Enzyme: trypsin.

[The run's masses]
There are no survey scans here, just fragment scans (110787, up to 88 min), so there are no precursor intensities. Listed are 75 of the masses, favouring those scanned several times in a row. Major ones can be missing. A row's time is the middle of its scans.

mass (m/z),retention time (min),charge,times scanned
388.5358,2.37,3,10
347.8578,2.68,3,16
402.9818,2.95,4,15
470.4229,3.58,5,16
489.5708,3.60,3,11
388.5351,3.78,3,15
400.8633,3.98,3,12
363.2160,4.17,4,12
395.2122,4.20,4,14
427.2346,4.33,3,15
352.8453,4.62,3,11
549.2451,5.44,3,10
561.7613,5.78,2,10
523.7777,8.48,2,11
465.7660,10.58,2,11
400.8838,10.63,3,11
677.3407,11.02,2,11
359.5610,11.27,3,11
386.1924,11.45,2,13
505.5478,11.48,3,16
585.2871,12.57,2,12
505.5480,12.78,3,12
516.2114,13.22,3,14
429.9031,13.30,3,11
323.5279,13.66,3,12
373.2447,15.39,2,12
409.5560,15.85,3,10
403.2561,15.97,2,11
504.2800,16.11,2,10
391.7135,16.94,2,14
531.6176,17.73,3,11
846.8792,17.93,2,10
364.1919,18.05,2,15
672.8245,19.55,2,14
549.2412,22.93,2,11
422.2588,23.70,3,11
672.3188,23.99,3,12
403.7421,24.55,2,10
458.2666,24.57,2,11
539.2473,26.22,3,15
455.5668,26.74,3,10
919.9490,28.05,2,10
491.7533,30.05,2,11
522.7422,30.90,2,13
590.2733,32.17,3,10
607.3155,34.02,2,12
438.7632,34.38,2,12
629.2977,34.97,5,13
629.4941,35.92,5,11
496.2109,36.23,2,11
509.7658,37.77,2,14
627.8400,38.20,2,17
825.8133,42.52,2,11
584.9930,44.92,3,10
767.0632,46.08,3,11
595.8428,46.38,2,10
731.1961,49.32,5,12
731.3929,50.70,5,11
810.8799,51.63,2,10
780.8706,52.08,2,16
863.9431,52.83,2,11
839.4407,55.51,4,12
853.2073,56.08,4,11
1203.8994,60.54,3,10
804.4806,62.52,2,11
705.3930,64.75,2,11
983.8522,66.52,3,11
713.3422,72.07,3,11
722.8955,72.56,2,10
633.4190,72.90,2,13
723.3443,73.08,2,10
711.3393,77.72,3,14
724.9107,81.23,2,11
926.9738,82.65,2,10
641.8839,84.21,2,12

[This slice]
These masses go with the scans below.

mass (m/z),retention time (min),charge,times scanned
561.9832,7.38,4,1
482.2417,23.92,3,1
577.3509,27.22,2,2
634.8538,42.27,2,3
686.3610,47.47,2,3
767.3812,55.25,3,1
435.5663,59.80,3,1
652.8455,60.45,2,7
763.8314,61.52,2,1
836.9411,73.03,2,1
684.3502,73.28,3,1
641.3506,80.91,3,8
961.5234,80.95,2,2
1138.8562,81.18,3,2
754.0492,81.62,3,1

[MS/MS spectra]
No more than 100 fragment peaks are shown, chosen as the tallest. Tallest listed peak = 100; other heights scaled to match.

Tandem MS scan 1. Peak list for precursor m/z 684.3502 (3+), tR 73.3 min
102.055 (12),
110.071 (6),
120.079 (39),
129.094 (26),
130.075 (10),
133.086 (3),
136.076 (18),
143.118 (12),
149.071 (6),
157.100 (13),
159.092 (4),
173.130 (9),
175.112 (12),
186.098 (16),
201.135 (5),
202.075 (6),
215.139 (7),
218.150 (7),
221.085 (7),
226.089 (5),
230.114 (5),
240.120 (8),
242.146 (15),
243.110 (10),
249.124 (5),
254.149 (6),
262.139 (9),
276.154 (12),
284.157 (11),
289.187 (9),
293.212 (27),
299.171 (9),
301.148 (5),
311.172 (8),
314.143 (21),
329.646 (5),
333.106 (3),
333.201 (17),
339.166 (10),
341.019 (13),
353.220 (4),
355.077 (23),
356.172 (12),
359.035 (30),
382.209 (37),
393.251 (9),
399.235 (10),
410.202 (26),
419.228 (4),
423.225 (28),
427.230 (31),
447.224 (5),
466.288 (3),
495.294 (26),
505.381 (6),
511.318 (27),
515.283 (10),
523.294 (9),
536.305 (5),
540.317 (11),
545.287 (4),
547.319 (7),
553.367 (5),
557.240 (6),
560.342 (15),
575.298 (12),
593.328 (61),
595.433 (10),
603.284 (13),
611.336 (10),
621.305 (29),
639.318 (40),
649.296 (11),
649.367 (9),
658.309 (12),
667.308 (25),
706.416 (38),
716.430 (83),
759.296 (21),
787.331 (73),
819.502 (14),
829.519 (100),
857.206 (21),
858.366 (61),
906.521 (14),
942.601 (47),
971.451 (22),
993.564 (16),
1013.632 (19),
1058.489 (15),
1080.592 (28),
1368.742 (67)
Fragment ions:
* 787.331 = b7
* 593.328 = y5
* 858.366 = b8
* 120.079 = F immonium
* 706.416 = y6
* 382.209 = b4
* 423.225 = y3
* 1080.592 = y10
* 971.451 = b9
* 993.564 = y9
* 1058.489 = b10
* 819.502 = y7
* 906.521 = y8
* 102.055 = E immonium
* 276.154 = y2
* 536.305 = y4
* 447.224 = internal-GIFE
Peptide matches:
* VPANEM[+15.9949]EAISSSLLGIFEK, probability 98%
Probably mixed in: LGANAILGVSLAAAK (2+, m/z 684.92): y2 218.150, y3 289.187, b5 427.230, b6 540.317, y6 560.342, y8 716.430, y9 829.519, y10 942.601, y11 1013.632

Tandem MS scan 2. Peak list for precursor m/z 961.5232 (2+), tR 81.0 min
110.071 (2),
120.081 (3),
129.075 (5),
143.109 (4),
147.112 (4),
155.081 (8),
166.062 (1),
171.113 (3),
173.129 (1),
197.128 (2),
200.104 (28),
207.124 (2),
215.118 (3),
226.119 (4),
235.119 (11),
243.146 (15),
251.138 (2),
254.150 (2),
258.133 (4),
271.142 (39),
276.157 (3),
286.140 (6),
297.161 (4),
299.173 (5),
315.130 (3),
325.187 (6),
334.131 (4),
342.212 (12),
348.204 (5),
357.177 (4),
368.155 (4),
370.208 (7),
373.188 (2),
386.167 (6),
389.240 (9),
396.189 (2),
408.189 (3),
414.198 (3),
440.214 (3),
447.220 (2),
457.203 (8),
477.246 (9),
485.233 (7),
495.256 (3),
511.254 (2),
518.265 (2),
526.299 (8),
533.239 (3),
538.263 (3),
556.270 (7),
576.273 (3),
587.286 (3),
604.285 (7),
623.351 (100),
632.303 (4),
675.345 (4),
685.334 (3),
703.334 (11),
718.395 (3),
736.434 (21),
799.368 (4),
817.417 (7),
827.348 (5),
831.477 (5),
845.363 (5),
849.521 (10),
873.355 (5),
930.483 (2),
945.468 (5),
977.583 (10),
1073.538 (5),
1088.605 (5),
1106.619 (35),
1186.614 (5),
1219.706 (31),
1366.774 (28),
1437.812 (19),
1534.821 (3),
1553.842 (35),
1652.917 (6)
Fragment ions:
* 623.351 = y5
* 271.142 = b4
* 1106.619 = y9
* 1219.706 = y10
* 1366.774 = y11
* 200.104 = b3
* 736.434 = y6
* 1437.812 = y12
* 243.146 = a4
* 342.212 = a5
* 235.119 = internal-PH
* 703.334 = b8
* 849.521 = y7
* 977.583 = y8
* 389.240 = y3
* 477.246 = internal-PHLE
* 526.299 = y4
* 485.233 = b6
* 556.270 = b7
* 370.208 = b5
* 286.140 = internal-AVD
* 348.204 = internal-LPH
* 1073.538 = b11
* 1088.605 = y9-H2O
* 299.173 = internal-GAAV
* 945.468 = b10
* 1186.614 = b12
* 357.177 = internal-AAVD
* 675.345 = a8
* 147.112 = y1
* 1534.821 = y13-H2O
* 685.334 = b8-H2O
* 120.081 = F immonium
* 276.157 = y2
* 538.263 = b7-H2O
* 171.113 = internal-AV
* 518.265 = internal-FIEQ
* 110.071 = H immonium
* 207.124 = internal-PH-CO
Peptide matches:
* AGAAVDAFIEQLLPHLEK, probability 99%

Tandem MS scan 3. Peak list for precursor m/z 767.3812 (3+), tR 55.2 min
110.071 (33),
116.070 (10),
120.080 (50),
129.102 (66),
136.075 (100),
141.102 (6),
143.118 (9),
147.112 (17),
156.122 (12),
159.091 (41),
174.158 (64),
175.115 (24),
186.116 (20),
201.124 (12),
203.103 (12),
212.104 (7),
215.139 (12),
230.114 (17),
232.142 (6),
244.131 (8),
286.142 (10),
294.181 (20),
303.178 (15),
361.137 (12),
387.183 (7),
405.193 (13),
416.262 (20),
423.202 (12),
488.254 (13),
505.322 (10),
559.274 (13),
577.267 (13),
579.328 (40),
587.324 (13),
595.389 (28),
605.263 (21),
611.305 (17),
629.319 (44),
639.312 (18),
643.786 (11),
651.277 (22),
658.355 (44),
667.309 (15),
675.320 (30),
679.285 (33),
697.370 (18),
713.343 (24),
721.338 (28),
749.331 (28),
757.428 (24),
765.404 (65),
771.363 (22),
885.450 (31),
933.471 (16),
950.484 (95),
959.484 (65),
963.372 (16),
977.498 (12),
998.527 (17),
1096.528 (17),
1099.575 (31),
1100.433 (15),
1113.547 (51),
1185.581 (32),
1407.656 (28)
Fragment ions:
* 136.075 = Y immonium
* 950.484 = y7
* 959.484 = b10
* 765.404 = y5
* 1113.547 = y8
* 658.355 = b7
* 159.091 = W immonium
* 579.328 = y4
* 1185.581 = b12
* 757.428 = b8
* 416.262 = y3
* 1096.528 = y8-NH3
* 303.178 = y2
* 488.254 = internal-PGYGL
* 141.102 = a2
Peptide matches:
* APGYGLVVSDPEYGQWYLQR selected as M+2, probability 90%

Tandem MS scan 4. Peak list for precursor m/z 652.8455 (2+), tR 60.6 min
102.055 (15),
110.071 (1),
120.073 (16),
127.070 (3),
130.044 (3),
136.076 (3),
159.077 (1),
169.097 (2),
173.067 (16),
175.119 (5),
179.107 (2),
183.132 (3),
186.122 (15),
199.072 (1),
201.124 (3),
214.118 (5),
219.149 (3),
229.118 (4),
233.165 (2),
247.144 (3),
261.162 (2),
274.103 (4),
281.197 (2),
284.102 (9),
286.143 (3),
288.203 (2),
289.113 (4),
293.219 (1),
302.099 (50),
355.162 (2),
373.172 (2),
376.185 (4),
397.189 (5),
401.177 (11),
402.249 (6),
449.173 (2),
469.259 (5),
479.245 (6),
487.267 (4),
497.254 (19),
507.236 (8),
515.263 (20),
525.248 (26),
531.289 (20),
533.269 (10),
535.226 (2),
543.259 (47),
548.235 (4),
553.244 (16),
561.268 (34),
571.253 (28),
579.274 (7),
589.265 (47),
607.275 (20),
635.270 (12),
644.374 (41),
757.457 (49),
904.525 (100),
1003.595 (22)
Fragment ions:
* 904.525 = y7
* 302.099 = b3
* 757.457 = y6
* 644.374 = y5
* 1003.595 = y8
* 531.289 = y4
* 102.055 = E immonium
* 402.249 = y3
* 175.119 = y1
* 376.185 = internal-EVF
* 548.235 = b5
* 274.103 = a3
* 286.143 = internal-GEV
* 288.203 = y2
Peptide matches:
* DGEVFLLENLR, probability 99%

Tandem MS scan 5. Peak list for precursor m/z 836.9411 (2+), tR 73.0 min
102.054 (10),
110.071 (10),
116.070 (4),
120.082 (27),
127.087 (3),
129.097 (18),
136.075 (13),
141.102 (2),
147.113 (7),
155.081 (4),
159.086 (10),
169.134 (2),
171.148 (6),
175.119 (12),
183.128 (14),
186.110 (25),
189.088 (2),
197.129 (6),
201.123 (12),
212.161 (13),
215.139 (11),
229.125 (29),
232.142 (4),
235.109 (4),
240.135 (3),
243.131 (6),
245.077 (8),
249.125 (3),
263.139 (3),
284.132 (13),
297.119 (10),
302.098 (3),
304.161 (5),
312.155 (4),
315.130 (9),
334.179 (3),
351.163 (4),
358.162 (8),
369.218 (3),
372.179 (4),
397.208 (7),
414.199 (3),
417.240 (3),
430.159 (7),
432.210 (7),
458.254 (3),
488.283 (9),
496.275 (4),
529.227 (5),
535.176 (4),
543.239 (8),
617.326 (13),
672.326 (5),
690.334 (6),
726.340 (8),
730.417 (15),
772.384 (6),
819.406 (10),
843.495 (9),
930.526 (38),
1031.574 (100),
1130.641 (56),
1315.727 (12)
Fragment ions:
* 1031.574 = y9
* 1130.641 = y10
* 930.526 = y8
* 730.417 = y6
* 617.326 = y5
* 1315.727 = y12
* 201.123 = a2
* 175.119 = y1
* 102.054 = E immonium
* 297.119 = internal-EGQ-H2O
* 488.283 = y4
* 315.130 = internal-EGQ
* 843.495 = y7
* 543.239 = b5
* 245.077 = internal-DE
* 358.162 = b3
* 430.159 = internal-DEGQ
* 304.161 = y2
* 302.098 = internal-DEG
* 414.199 = internal-EGQV
* 189.088 = internal-TS
Peptide matches:
* LDEGQVTSLLEAIER, probability 99%

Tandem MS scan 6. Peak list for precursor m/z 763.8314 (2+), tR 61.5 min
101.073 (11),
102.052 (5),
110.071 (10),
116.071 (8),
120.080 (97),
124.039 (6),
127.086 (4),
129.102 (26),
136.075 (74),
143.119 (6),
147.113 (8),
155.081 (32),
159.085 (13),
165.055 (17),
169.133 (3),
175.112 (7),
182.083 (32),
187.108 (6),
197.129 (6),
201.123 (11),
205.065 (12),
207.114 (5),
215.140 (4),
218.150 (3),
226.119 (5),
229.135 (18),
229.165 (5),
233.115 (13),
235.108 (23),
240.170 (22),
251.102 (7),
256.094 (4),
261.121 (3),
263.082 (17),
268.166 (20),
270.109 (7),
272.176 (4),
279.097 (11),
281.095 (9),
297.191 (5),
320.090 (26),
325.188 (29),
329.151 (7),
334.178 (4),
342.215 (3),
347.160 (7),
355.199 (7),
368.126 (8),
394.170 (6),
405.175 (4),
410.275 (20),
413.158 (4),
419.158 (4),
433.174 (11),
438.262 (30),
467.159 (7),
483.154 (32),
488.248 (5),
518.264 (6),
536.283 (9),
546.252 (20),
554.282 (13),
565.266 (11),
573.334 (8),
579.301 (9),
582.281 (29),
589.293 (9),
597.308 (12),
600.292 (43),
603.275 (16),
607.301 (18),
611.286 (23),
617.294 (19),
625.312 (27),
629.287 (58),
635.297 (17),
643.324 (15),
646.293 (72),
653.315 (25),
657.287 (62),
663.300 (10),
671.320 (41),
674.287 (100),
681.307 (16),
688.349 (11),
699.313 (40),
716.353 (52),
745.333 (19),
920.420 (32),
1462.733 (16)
Fragment ions:
* 120.080 = F immonium
* 136.075 = Y immonium
* 716.353 = b7
* 182.083 = y1
* 546.252 = b5
* 603.275 = b6
* 433.174 = b4
* 279.097 = b2
* 251.102 = a2
* 329.151 = y2
* 518.264 = a5
* 405.175 = a4
Peptide matches:
* YDPGIGIYGM[+15.9949]DFY, probability 80%

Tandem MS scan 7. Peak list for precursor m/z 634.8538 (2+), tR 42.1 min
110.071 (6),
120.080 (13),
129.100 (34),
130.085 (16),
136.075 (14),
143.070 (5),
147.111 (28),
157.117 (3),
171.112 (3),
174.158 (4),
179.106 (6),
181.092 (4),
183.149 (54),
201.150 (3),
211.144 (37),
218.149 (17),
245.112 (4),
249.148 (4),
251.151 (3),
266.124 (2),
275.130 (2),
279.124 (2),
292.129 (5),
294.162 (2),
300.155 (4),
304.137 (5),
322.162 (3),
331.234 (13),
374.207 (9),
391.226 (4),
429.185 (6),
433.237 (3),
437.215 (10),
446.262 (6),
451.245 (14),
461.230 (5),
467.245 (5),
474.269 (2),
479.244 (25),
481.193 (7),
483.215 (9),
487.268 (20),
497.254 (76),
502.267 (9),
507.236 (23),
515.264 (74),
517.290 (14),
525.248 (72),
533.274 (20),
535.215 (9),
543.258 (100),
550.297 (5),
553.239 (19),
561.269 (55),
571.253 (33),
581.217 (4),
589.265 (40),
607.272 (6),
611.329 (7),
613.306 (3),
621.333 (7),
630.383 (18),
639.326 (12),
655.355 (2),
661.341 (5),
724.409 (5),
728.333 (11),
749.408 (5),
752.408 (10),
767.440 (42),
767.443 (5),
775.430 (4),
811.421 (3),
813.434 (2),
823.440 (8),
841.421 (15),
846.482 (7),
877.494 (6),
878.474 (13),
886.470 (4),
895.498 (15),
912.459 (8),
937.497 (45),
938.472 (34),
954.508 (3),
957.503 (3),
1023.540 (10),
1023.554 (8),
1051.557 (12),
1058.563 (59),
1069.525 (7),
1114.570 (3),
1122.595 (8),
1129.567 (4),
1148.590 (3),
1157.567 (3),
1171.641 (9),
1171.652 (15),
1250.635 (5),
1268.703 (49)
Fragment ions:
* 1058.563 = y9
* 183.149 = a2
* 1268.703 = p
* 767.440 = y7
* 211.144 = b2
* 938.472 = b8
* 147.111 = y1
* 630.383 = y6
* 218.149 = y2
* 130.085 = y1-NH3
* 1171.652 = y10
* 895.498 = y8
* 136.075 = Y immonium
* 331.234 = y3
* 878.474 = y8-NH3
* 639.326 = b5
* 1051.557 = b9
* 752.408 = b6
* 437.215 = internal-HLAD
* 374.207 = b3
* 502.267 = b4
* 1122.595 = b10
* 823.440 = b7
* 611.329 = a5
* 446.262 = y4
* 110.071 = H immonium
* 429.185 = internal-YQH
* 877.494 = y8-H2O
* 461.230 = b8-NH3²⁺
* 724.409 = a6
* 300.155 = internal-LAD
* 474.269 = a4
Peptide matches:
* PLYQHLADLAK, probability 99%

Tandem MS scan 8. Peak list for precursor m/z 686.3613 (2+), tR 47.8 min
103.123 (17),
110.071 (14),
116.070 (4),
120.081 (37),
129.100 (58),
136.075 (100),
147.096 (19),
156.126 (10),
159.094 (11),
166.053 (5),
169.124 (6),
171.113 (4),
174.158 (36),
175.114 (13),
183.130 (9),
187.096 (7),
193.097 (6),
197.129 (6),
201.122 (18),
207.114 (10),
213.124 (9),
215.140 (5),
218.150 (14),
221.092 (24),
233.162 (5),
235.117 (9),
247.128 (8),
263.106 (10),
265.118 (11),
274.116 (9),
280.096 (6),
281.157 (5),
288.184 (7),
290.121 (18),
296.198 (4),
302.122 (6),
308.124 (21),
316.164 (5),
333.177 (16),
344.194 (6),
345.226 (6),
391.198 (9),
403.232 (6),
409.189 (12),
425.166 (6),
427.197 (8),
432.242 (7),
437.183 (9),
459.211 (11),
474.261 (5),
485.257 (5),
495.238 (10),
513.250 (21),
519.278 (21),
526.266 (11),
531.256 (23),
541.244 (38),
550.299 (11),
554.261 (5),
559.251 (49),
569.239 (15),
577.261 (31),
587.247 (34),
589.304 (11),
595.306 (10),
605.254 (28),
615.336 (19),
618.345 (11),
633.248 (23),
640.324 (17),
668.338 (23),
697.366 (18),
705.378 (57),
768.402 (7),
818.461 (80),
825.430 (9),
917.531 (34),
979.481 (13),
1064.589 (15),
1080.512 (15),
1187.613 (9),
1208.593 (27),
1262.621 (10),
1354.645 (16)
Fragment ions:
* 136.075 = Y immonium
* 818.461 = y8
* 705.378 = y7
* 201.122 = y2-NH3
* 218.150 = y2
* 526.266 = a4
* 391.198 = b3
* 768.402 = b6
* 554.261 = b4
Peptide matches:
* NIYYITGESIKA, probability 80%
* NIYYITGESLKA, probability 15%
Leucine and isoleucine cannot be told apart here.

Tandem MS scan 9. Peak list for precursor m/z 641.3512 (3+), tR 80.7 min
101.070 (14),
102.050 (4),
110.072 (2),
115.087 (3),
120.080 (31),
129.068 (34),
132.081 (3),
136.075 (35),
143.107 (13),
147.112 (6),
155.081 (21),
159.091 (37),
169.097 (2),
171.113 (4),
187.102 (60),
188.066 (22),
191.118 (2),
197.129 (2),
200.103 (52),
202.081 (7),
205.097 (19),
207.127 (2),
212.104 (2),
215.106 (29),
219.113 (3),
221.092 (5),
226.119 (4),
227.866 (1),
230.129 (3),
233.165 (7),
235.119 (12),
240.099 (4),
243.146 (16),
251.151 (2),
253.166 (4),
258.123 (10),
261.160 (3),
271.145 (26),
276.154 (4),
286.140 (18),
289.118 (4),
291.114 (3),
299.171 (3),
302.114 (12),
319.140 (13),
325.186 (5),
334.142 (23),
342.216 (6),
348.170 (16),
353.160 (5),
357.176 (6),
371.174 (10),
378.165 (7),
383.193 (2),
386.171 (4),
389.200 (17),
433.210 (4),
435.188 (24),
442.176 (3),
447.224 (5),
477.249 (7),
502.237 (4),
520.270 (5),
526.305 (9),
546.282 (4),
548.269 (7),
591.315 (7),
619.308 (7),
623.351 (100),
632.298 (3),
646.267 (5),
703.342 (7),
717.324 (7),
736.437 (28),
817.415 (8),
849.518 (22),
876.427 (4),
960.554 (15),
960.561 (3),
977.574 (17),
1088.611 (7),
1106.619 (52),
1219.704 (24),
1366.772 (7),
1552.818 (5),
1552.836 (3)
The same neutral mass as scan 2, in a different charge state and at about the same time. Shared peaks include scan 2's y4, y5, y6, y7, y8, y9, y10 and y11.
Fragment ions:
* 623.351 = y5
* 200.103 = b3
* 1106.619 = y9
* 129.068 = b2
* 120.080 = F immonium
* 736.437 = y6
* 1219.704 = y10
* 334.142 = internal-DAF
* 849.518 = y7
* 286.140 = internal-AVD
* 977.574 = y8
* 960.554 = y8-NH3
* 101.070 = a2
* 235.119 = internal-PH
* 526.305 = y4
* 1088.611 = y9-H2O
* 1366.772 = y11
* 233.165 = internal-FI-CO
* 703.342 = b8
* 477.249 = internal-PHLE
* 147.112 = y1
* 357.176 = internal-AAVD
* 447.224 = internal-DAFI
* 276.154 = y2
* 171.113 = internal-AV
* 433.210 = internal-VDAF
* 1552.836 = y13
* 261.160 = internal-FI
* 219.113 = internal-AF
* 299.171 = internal-GAAV
* 251.151 = internal-HL
* 110.072 = H immonium
* 191.118 = internal-AF-CO
Peptide matches:
* AGAAVDAFIEQLLPHLEK, probability 99%

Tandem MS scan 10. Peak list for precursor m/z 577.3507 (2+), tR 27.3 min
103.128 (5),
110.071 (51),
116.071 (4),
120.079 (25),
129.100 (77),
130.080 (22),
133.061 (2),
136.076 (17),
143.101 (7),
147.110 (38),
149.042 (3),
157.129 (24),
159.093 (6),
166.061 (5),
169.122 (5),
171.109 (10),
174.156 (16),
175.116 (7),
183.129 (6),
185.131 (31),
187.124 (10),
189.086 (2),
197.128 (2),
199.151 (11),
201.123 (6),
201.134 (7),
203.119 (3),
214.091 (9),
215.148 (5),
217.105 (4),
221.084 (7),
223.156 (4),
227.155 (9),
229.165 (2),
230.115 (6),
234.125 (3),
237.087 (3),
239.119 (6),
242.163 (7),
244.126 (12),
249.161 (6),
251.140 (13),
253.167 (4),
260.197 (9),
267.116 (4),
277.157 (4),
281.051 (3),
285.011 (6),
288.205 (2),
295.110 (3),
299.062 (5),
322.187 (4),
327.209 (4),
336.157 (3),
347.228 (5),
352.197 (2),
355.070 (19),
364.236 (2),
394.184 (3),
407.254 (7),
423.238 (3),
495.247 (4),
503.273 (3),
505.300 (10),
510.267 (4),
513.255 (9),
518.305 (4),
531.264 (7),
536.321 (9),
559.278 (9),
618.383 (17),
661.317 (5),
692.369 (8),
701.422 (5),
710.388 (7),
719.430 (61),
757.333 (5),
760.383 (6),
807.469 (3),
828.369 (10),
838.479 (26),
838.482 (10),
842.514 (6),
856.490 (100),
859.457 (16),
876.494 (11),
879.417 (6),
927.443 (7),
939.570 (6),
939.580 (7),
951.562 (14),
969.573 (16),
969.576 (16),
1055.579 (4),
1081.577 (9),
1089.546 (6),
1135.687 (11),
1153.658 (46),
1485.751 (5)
Fragment ions:
* 856.490 = y8
* 719.430 = y7
* 110.071 = H immonium
* 185.131 = b2
* 838.479 = y8-H2O
* 618.383 = y6
* 969.573 = y9
* 951.562 = y9-H2O
* 876.494 = b9-H2O
* 505.300 = y5
* 536.321 = b5
* 260.197 = y2
* 701.422 = y7-H2O
* 347.228 = y3
* 518.305 = b5-H2O
* 423.238 = internal-HTLA
* 807.469 = b8
* 352.197 = internal-IHT
* 364.236 = internal-LIH
Peptide matches:
* ALIHTLASSLK, probability 98%

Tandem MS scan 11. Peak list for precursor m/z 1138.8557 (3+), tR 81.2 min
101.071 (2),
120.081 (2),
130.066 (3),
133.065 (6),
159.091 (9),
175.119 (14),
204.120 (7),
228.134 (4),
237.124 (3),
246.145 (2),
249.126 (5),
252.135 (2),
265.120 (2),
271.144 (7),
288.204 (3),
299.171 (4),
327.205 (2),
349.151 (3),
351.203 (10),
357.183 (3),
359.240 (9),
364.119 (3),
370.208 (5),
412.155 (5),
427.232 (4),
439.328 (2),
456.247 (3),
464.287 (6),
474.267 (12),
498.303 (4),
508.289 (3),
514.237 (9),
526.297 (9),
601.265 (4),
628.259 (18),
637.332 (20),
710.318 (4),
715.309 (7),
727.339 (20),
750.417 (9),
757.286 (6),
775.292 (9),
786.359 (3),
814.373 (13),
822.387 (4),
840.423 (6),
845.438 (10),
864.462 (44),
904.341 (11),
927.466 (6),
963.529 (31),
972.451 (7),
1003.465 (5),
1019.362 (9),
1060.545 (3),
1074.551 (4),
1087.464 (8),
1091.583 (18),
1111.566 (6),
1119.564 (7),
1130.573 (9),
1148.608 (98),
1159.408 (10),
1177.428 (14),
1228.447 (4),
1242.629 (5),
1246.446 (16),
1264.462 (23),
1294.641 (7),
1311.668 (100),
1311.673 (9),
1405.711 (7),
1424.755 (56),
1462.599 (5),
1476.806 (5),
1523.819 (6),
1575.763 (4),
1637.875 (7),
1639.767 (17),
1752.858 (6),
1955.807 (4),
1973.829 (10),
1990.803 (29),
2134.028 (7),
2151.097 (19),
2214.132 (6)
Fragment ions:
* 1311.668 = y11
* 1148.608 = y10
* 1424.755 = y12
* 864.462 = y7
* 963.529 = y8
* 1990.803 = b17
* 1264.462 = b11
* 727.339 = internal-PTWENV
* 637.332 = y5
* 2151.097 = y18
* 1091.583 = y9
* 1246.446 = b11-H2O
* 175.119 = y1
* 1177.428 = b10
* 474.267 = y4
* 904.341 = b7
* 1159.408 = b10-H2O
* 750.417 = y6
* 359.240 = y3
* 1019.362 = b8
* 159.091 = W immonium
* 775.292 = b6
* 1119.564 = y19²⁺
* 1294.641 = y11-NH3
* 1637.875 = y14
* 1523.819 = y13
* 757.286 = b6-H2O
* 412.155 = b3
* 1074.551 = y9-NH3
* 228.134 = internal-QV
* 288.204 = y2
* 349.151 = internal-YGQ
* 456.247 = internal-ENVI
* 237.124 = a2
* 364.119 = internal-M[+15.9949]TD
* 101.071 = Q immonium
* 265.120 = b2
* 327.205 = internal-NVI
* 120.081 = F immonium
Peptide matches:
* TYM[+15.9949]TDFEDSASPTWENVIYGQVNLYDAIR, probability 99%

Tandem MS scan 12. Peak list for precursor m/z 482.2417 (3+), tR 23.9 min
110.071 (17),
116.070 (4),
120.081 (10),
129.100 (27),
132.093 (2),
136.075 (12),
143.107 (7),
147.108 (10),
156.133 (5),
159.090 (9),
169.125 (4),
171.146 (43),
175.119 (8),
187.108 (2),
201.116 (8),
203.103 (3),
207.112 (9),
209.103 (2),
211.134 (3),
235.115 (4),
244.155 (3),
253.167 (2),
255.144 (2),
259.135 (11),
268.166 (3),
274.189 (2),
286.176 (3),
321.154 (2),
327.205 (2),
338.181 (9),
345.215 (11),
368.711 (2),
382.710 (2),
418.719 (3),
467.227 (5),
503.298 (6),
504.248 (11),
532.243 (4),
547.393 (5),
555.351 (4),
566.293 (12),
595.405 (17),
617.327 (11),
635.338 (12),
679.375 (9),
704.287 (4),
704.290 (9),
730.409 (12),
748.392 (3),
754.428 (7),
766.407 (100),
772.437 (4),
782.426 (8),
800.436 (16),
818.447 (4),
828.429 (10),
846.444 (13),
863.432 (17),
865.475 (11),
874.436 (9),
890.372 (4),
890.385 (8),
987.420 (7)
Fragment ions:
* 110.071 = H immonium
* 504.248 = a4
* 345.215 = y3
* 159.090 = W immonium
* 704.290 = b6
* 987.420 = b8
* 890.372 = b7
* 555.351 = y5
* 116.070 = y2-NH3²⁺
* 532.243 = b4
* 209.103 = b2
* 327.205 = y3-H2O
Peptide matches:
* HAWHGDWPLPTK, probability 70%

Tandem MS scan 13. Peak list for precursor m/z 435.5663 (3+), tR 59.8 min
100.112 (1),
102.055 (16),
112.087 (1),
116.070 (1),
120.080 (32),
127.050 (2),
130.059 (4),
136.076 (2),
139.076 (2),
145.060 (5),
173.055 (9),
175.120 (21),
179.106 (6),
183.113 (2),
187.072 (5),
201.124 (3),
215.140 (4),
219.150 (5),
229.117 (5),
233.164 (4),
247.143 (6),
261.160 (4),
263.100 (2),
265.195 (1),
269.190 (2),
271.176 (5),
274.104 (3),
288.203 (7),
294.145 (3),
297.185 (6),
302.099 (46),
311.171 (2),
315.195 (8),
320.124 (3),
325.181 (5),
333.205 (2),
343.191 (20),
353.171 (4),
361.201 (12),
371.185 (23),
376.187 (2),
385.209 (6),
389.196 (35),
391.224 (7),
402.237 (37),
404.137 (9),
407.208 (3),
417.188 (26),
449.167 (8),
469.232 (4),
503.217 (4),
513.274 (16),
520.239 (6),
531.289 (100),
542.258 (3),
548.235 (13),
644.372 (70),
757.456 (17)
The same neutral mass as scan 4, in a different charge state. Shared peaks include scan 4's b3, b5, y1, y2, y4, y5 and y6.
Fragment ions:
* 531.289 = y4
* 644.372 = y5
* 302.099 = b3
* 120.080 = F immonium
* 175.120 = y1
* 757.456 = y6
* 102.055 = E immonium
* 513.274 = y4-H2O
* 548.235 = b5
* 173.055 = b2
* 288.203 = y2
* 247.143 = internal-VF
* 520.239 = a5
* 219.150 = internal-VF-CO
* 187.072 = internal-GE
* 229.117 = internal-EV
* 145.060 = a2
* 271.176 = y2-NH3
* 233.164 = internal-FL-CO
* 261.160 = internal-FL
* 274.104 = a3
* 201.124 = internal-EV-CO
* 376.187 = internal-EVF
* 112.087 = R-NH3 immonium
Peptide matches:
* DGEVFLLENLR, probability 99%

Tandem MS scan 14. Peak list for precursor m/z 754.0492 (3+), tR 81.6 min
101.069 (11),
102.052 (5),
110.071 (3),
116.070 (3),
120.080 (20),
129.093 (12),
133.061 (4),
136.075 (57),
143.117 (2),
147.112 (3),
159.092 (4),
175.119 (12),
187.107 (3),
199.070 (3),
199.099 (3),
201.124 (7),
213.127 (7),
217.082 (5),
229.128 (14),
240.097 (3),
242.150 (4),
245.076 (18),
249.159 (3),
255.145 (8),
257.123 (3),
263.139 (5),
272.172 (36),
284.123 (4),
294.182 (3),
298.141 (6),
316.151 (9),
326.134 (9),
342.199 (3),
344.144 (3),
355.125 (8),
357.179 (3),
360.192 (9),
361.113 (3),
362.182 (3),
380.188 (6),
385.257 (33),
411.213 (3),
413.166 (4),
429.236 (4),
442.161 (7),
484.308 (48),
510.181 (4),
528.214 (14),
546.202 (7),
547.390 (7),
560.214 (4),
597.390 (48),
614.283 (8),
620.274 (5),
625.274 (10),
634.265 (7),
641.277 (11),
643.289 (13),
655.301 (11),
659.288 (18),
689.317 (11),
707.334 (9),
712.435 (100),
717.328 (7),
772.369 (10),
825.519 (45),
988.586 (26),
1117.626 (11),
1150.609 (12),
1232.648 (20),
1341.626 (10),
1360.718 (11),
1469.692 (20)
Fragment ions:
* 712.435 = y6
* 136.075 = Y immonium
* 825.519 = y7
* 272.172 = y2
* 385.257 = y3
* 988.586 = y8
* 1232.648 = y10
* 659.288 = b6
* 245.076 = b2
* 229.128 = internal-QQ-CO
* 175.119 = y1
* 641.277 = b6-H2O
* 1360.718 = y11
* 1117.626 = y9
* 772.369 = b7
* 316.151 = a3
* 326.134 = b3-H2O
* 255.145 = y2-NH3
* 546.202 = b5
* 217.082 = a2
* 429.236 = internal-SDLL
* 413.166 = b4-H2O
* 242.150 = internal-LQ
* 187.107 = internal-VS
* 344.144 = b3
* 257.123 = internal-QQ
* 342.199 = internal-DLL
Peptide matches:
* EDVSDLLQQDEYIDLVIPR, probability 99%

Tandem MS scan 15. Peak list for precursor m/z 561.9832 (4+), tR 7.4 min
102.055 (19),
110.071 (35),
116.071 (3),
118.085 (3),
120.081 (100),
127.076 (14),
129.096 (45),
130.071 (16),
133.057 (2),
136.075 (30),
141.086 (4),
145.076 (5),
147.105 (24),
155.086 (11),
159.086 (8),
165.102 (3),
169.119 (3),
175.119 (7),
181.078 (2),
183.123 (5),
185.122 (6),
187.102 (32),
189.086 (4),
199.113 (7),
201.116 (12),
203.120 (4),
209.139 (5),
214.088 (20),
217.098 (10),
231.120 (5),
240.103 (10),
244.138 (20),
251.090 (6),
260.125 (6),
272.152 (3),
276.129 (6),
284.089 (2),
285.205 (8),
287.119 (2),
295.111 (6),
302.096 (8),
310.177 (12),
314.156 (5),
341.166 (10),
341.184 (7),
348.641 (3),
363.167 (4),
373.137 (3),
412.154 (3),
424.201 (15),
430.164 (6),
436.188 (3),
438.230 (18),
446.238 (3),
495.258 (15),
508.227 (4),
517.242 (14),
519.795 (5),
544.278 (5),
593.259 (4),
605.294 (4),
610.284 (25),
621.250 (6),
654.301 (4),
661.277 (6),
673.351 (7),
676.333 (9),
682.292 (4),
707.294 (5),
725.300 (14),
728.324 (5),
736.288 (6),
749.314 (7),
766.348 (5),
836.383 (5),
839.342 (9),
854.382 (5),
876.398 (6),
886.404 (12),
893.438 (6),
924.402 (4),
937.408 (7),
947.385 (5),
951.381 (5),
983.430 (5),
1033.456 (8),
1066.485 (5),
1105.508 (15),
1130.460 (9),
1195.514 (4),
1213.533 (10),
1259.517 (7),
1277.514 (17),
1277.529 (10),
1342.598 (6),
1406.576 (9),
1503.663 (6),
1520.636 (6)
Fragment ions:
* 120.081 = F immonium
* 110.071 = H immonium
* 136.075 = Y immonium
* 610.284 = y5
* 102.055 = E immonium
* 725.300 = y6
* 310.177 = y2
* 1277.529 = b10
* 1213.533 = b10-CH4SO
* 839.342 = y7
* 1406.576 = b11
* 1259.517 = b10-H2O
* 295.111 = b2
* 1520.636 = b12
* 661.277 = y11²⁺
* 1503.663 = y13-H2O
* 707.294 = y6-H2O
* 951.381 = y8-NH3
* 924.402 = b7
* 593.259 = y5-NH3
Peptide matches:
* FM[+15.9949]EYHISHTDENDGENYK, probability 90%

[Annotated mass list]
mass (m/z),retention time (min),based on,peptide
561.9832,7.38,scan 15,FM[+15.9949]EYHISHTDENDGENYK
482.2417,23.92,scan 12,HAWHGDWPLPTK (uncertain)
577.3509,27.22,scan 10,ALIHTLASSLK
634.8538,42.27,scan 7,PLYQHLADLAK
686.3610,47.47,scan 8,NIYYITGESIKA (I or L uncertain)
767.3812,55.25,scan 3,APGYGLVVSDPEYGQWYLQR selected as M+2
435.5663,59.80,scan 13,DGEVFLLENLR
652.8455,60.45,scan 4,DGEVFLLENLR
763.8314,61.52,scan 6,YDPGIGIYGM[+15.9949]DFY (uncertain)
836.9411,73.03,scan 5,LDEGQVTSLLEAIER
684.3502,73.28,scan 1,VPANEM[+15.9949]EAISSSLLGIFEK
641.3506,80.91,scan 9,AGAAVDAFIEQLLPHLEK
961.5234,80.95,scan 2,AGAAVDAFIEQLLPHLEK
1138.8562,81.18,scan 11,TYM[+15.9949]TDFEDSASPTWENVIYGQVNLYDAIR
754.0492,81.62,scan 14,EDVSDLLQQDEYIDLVIPR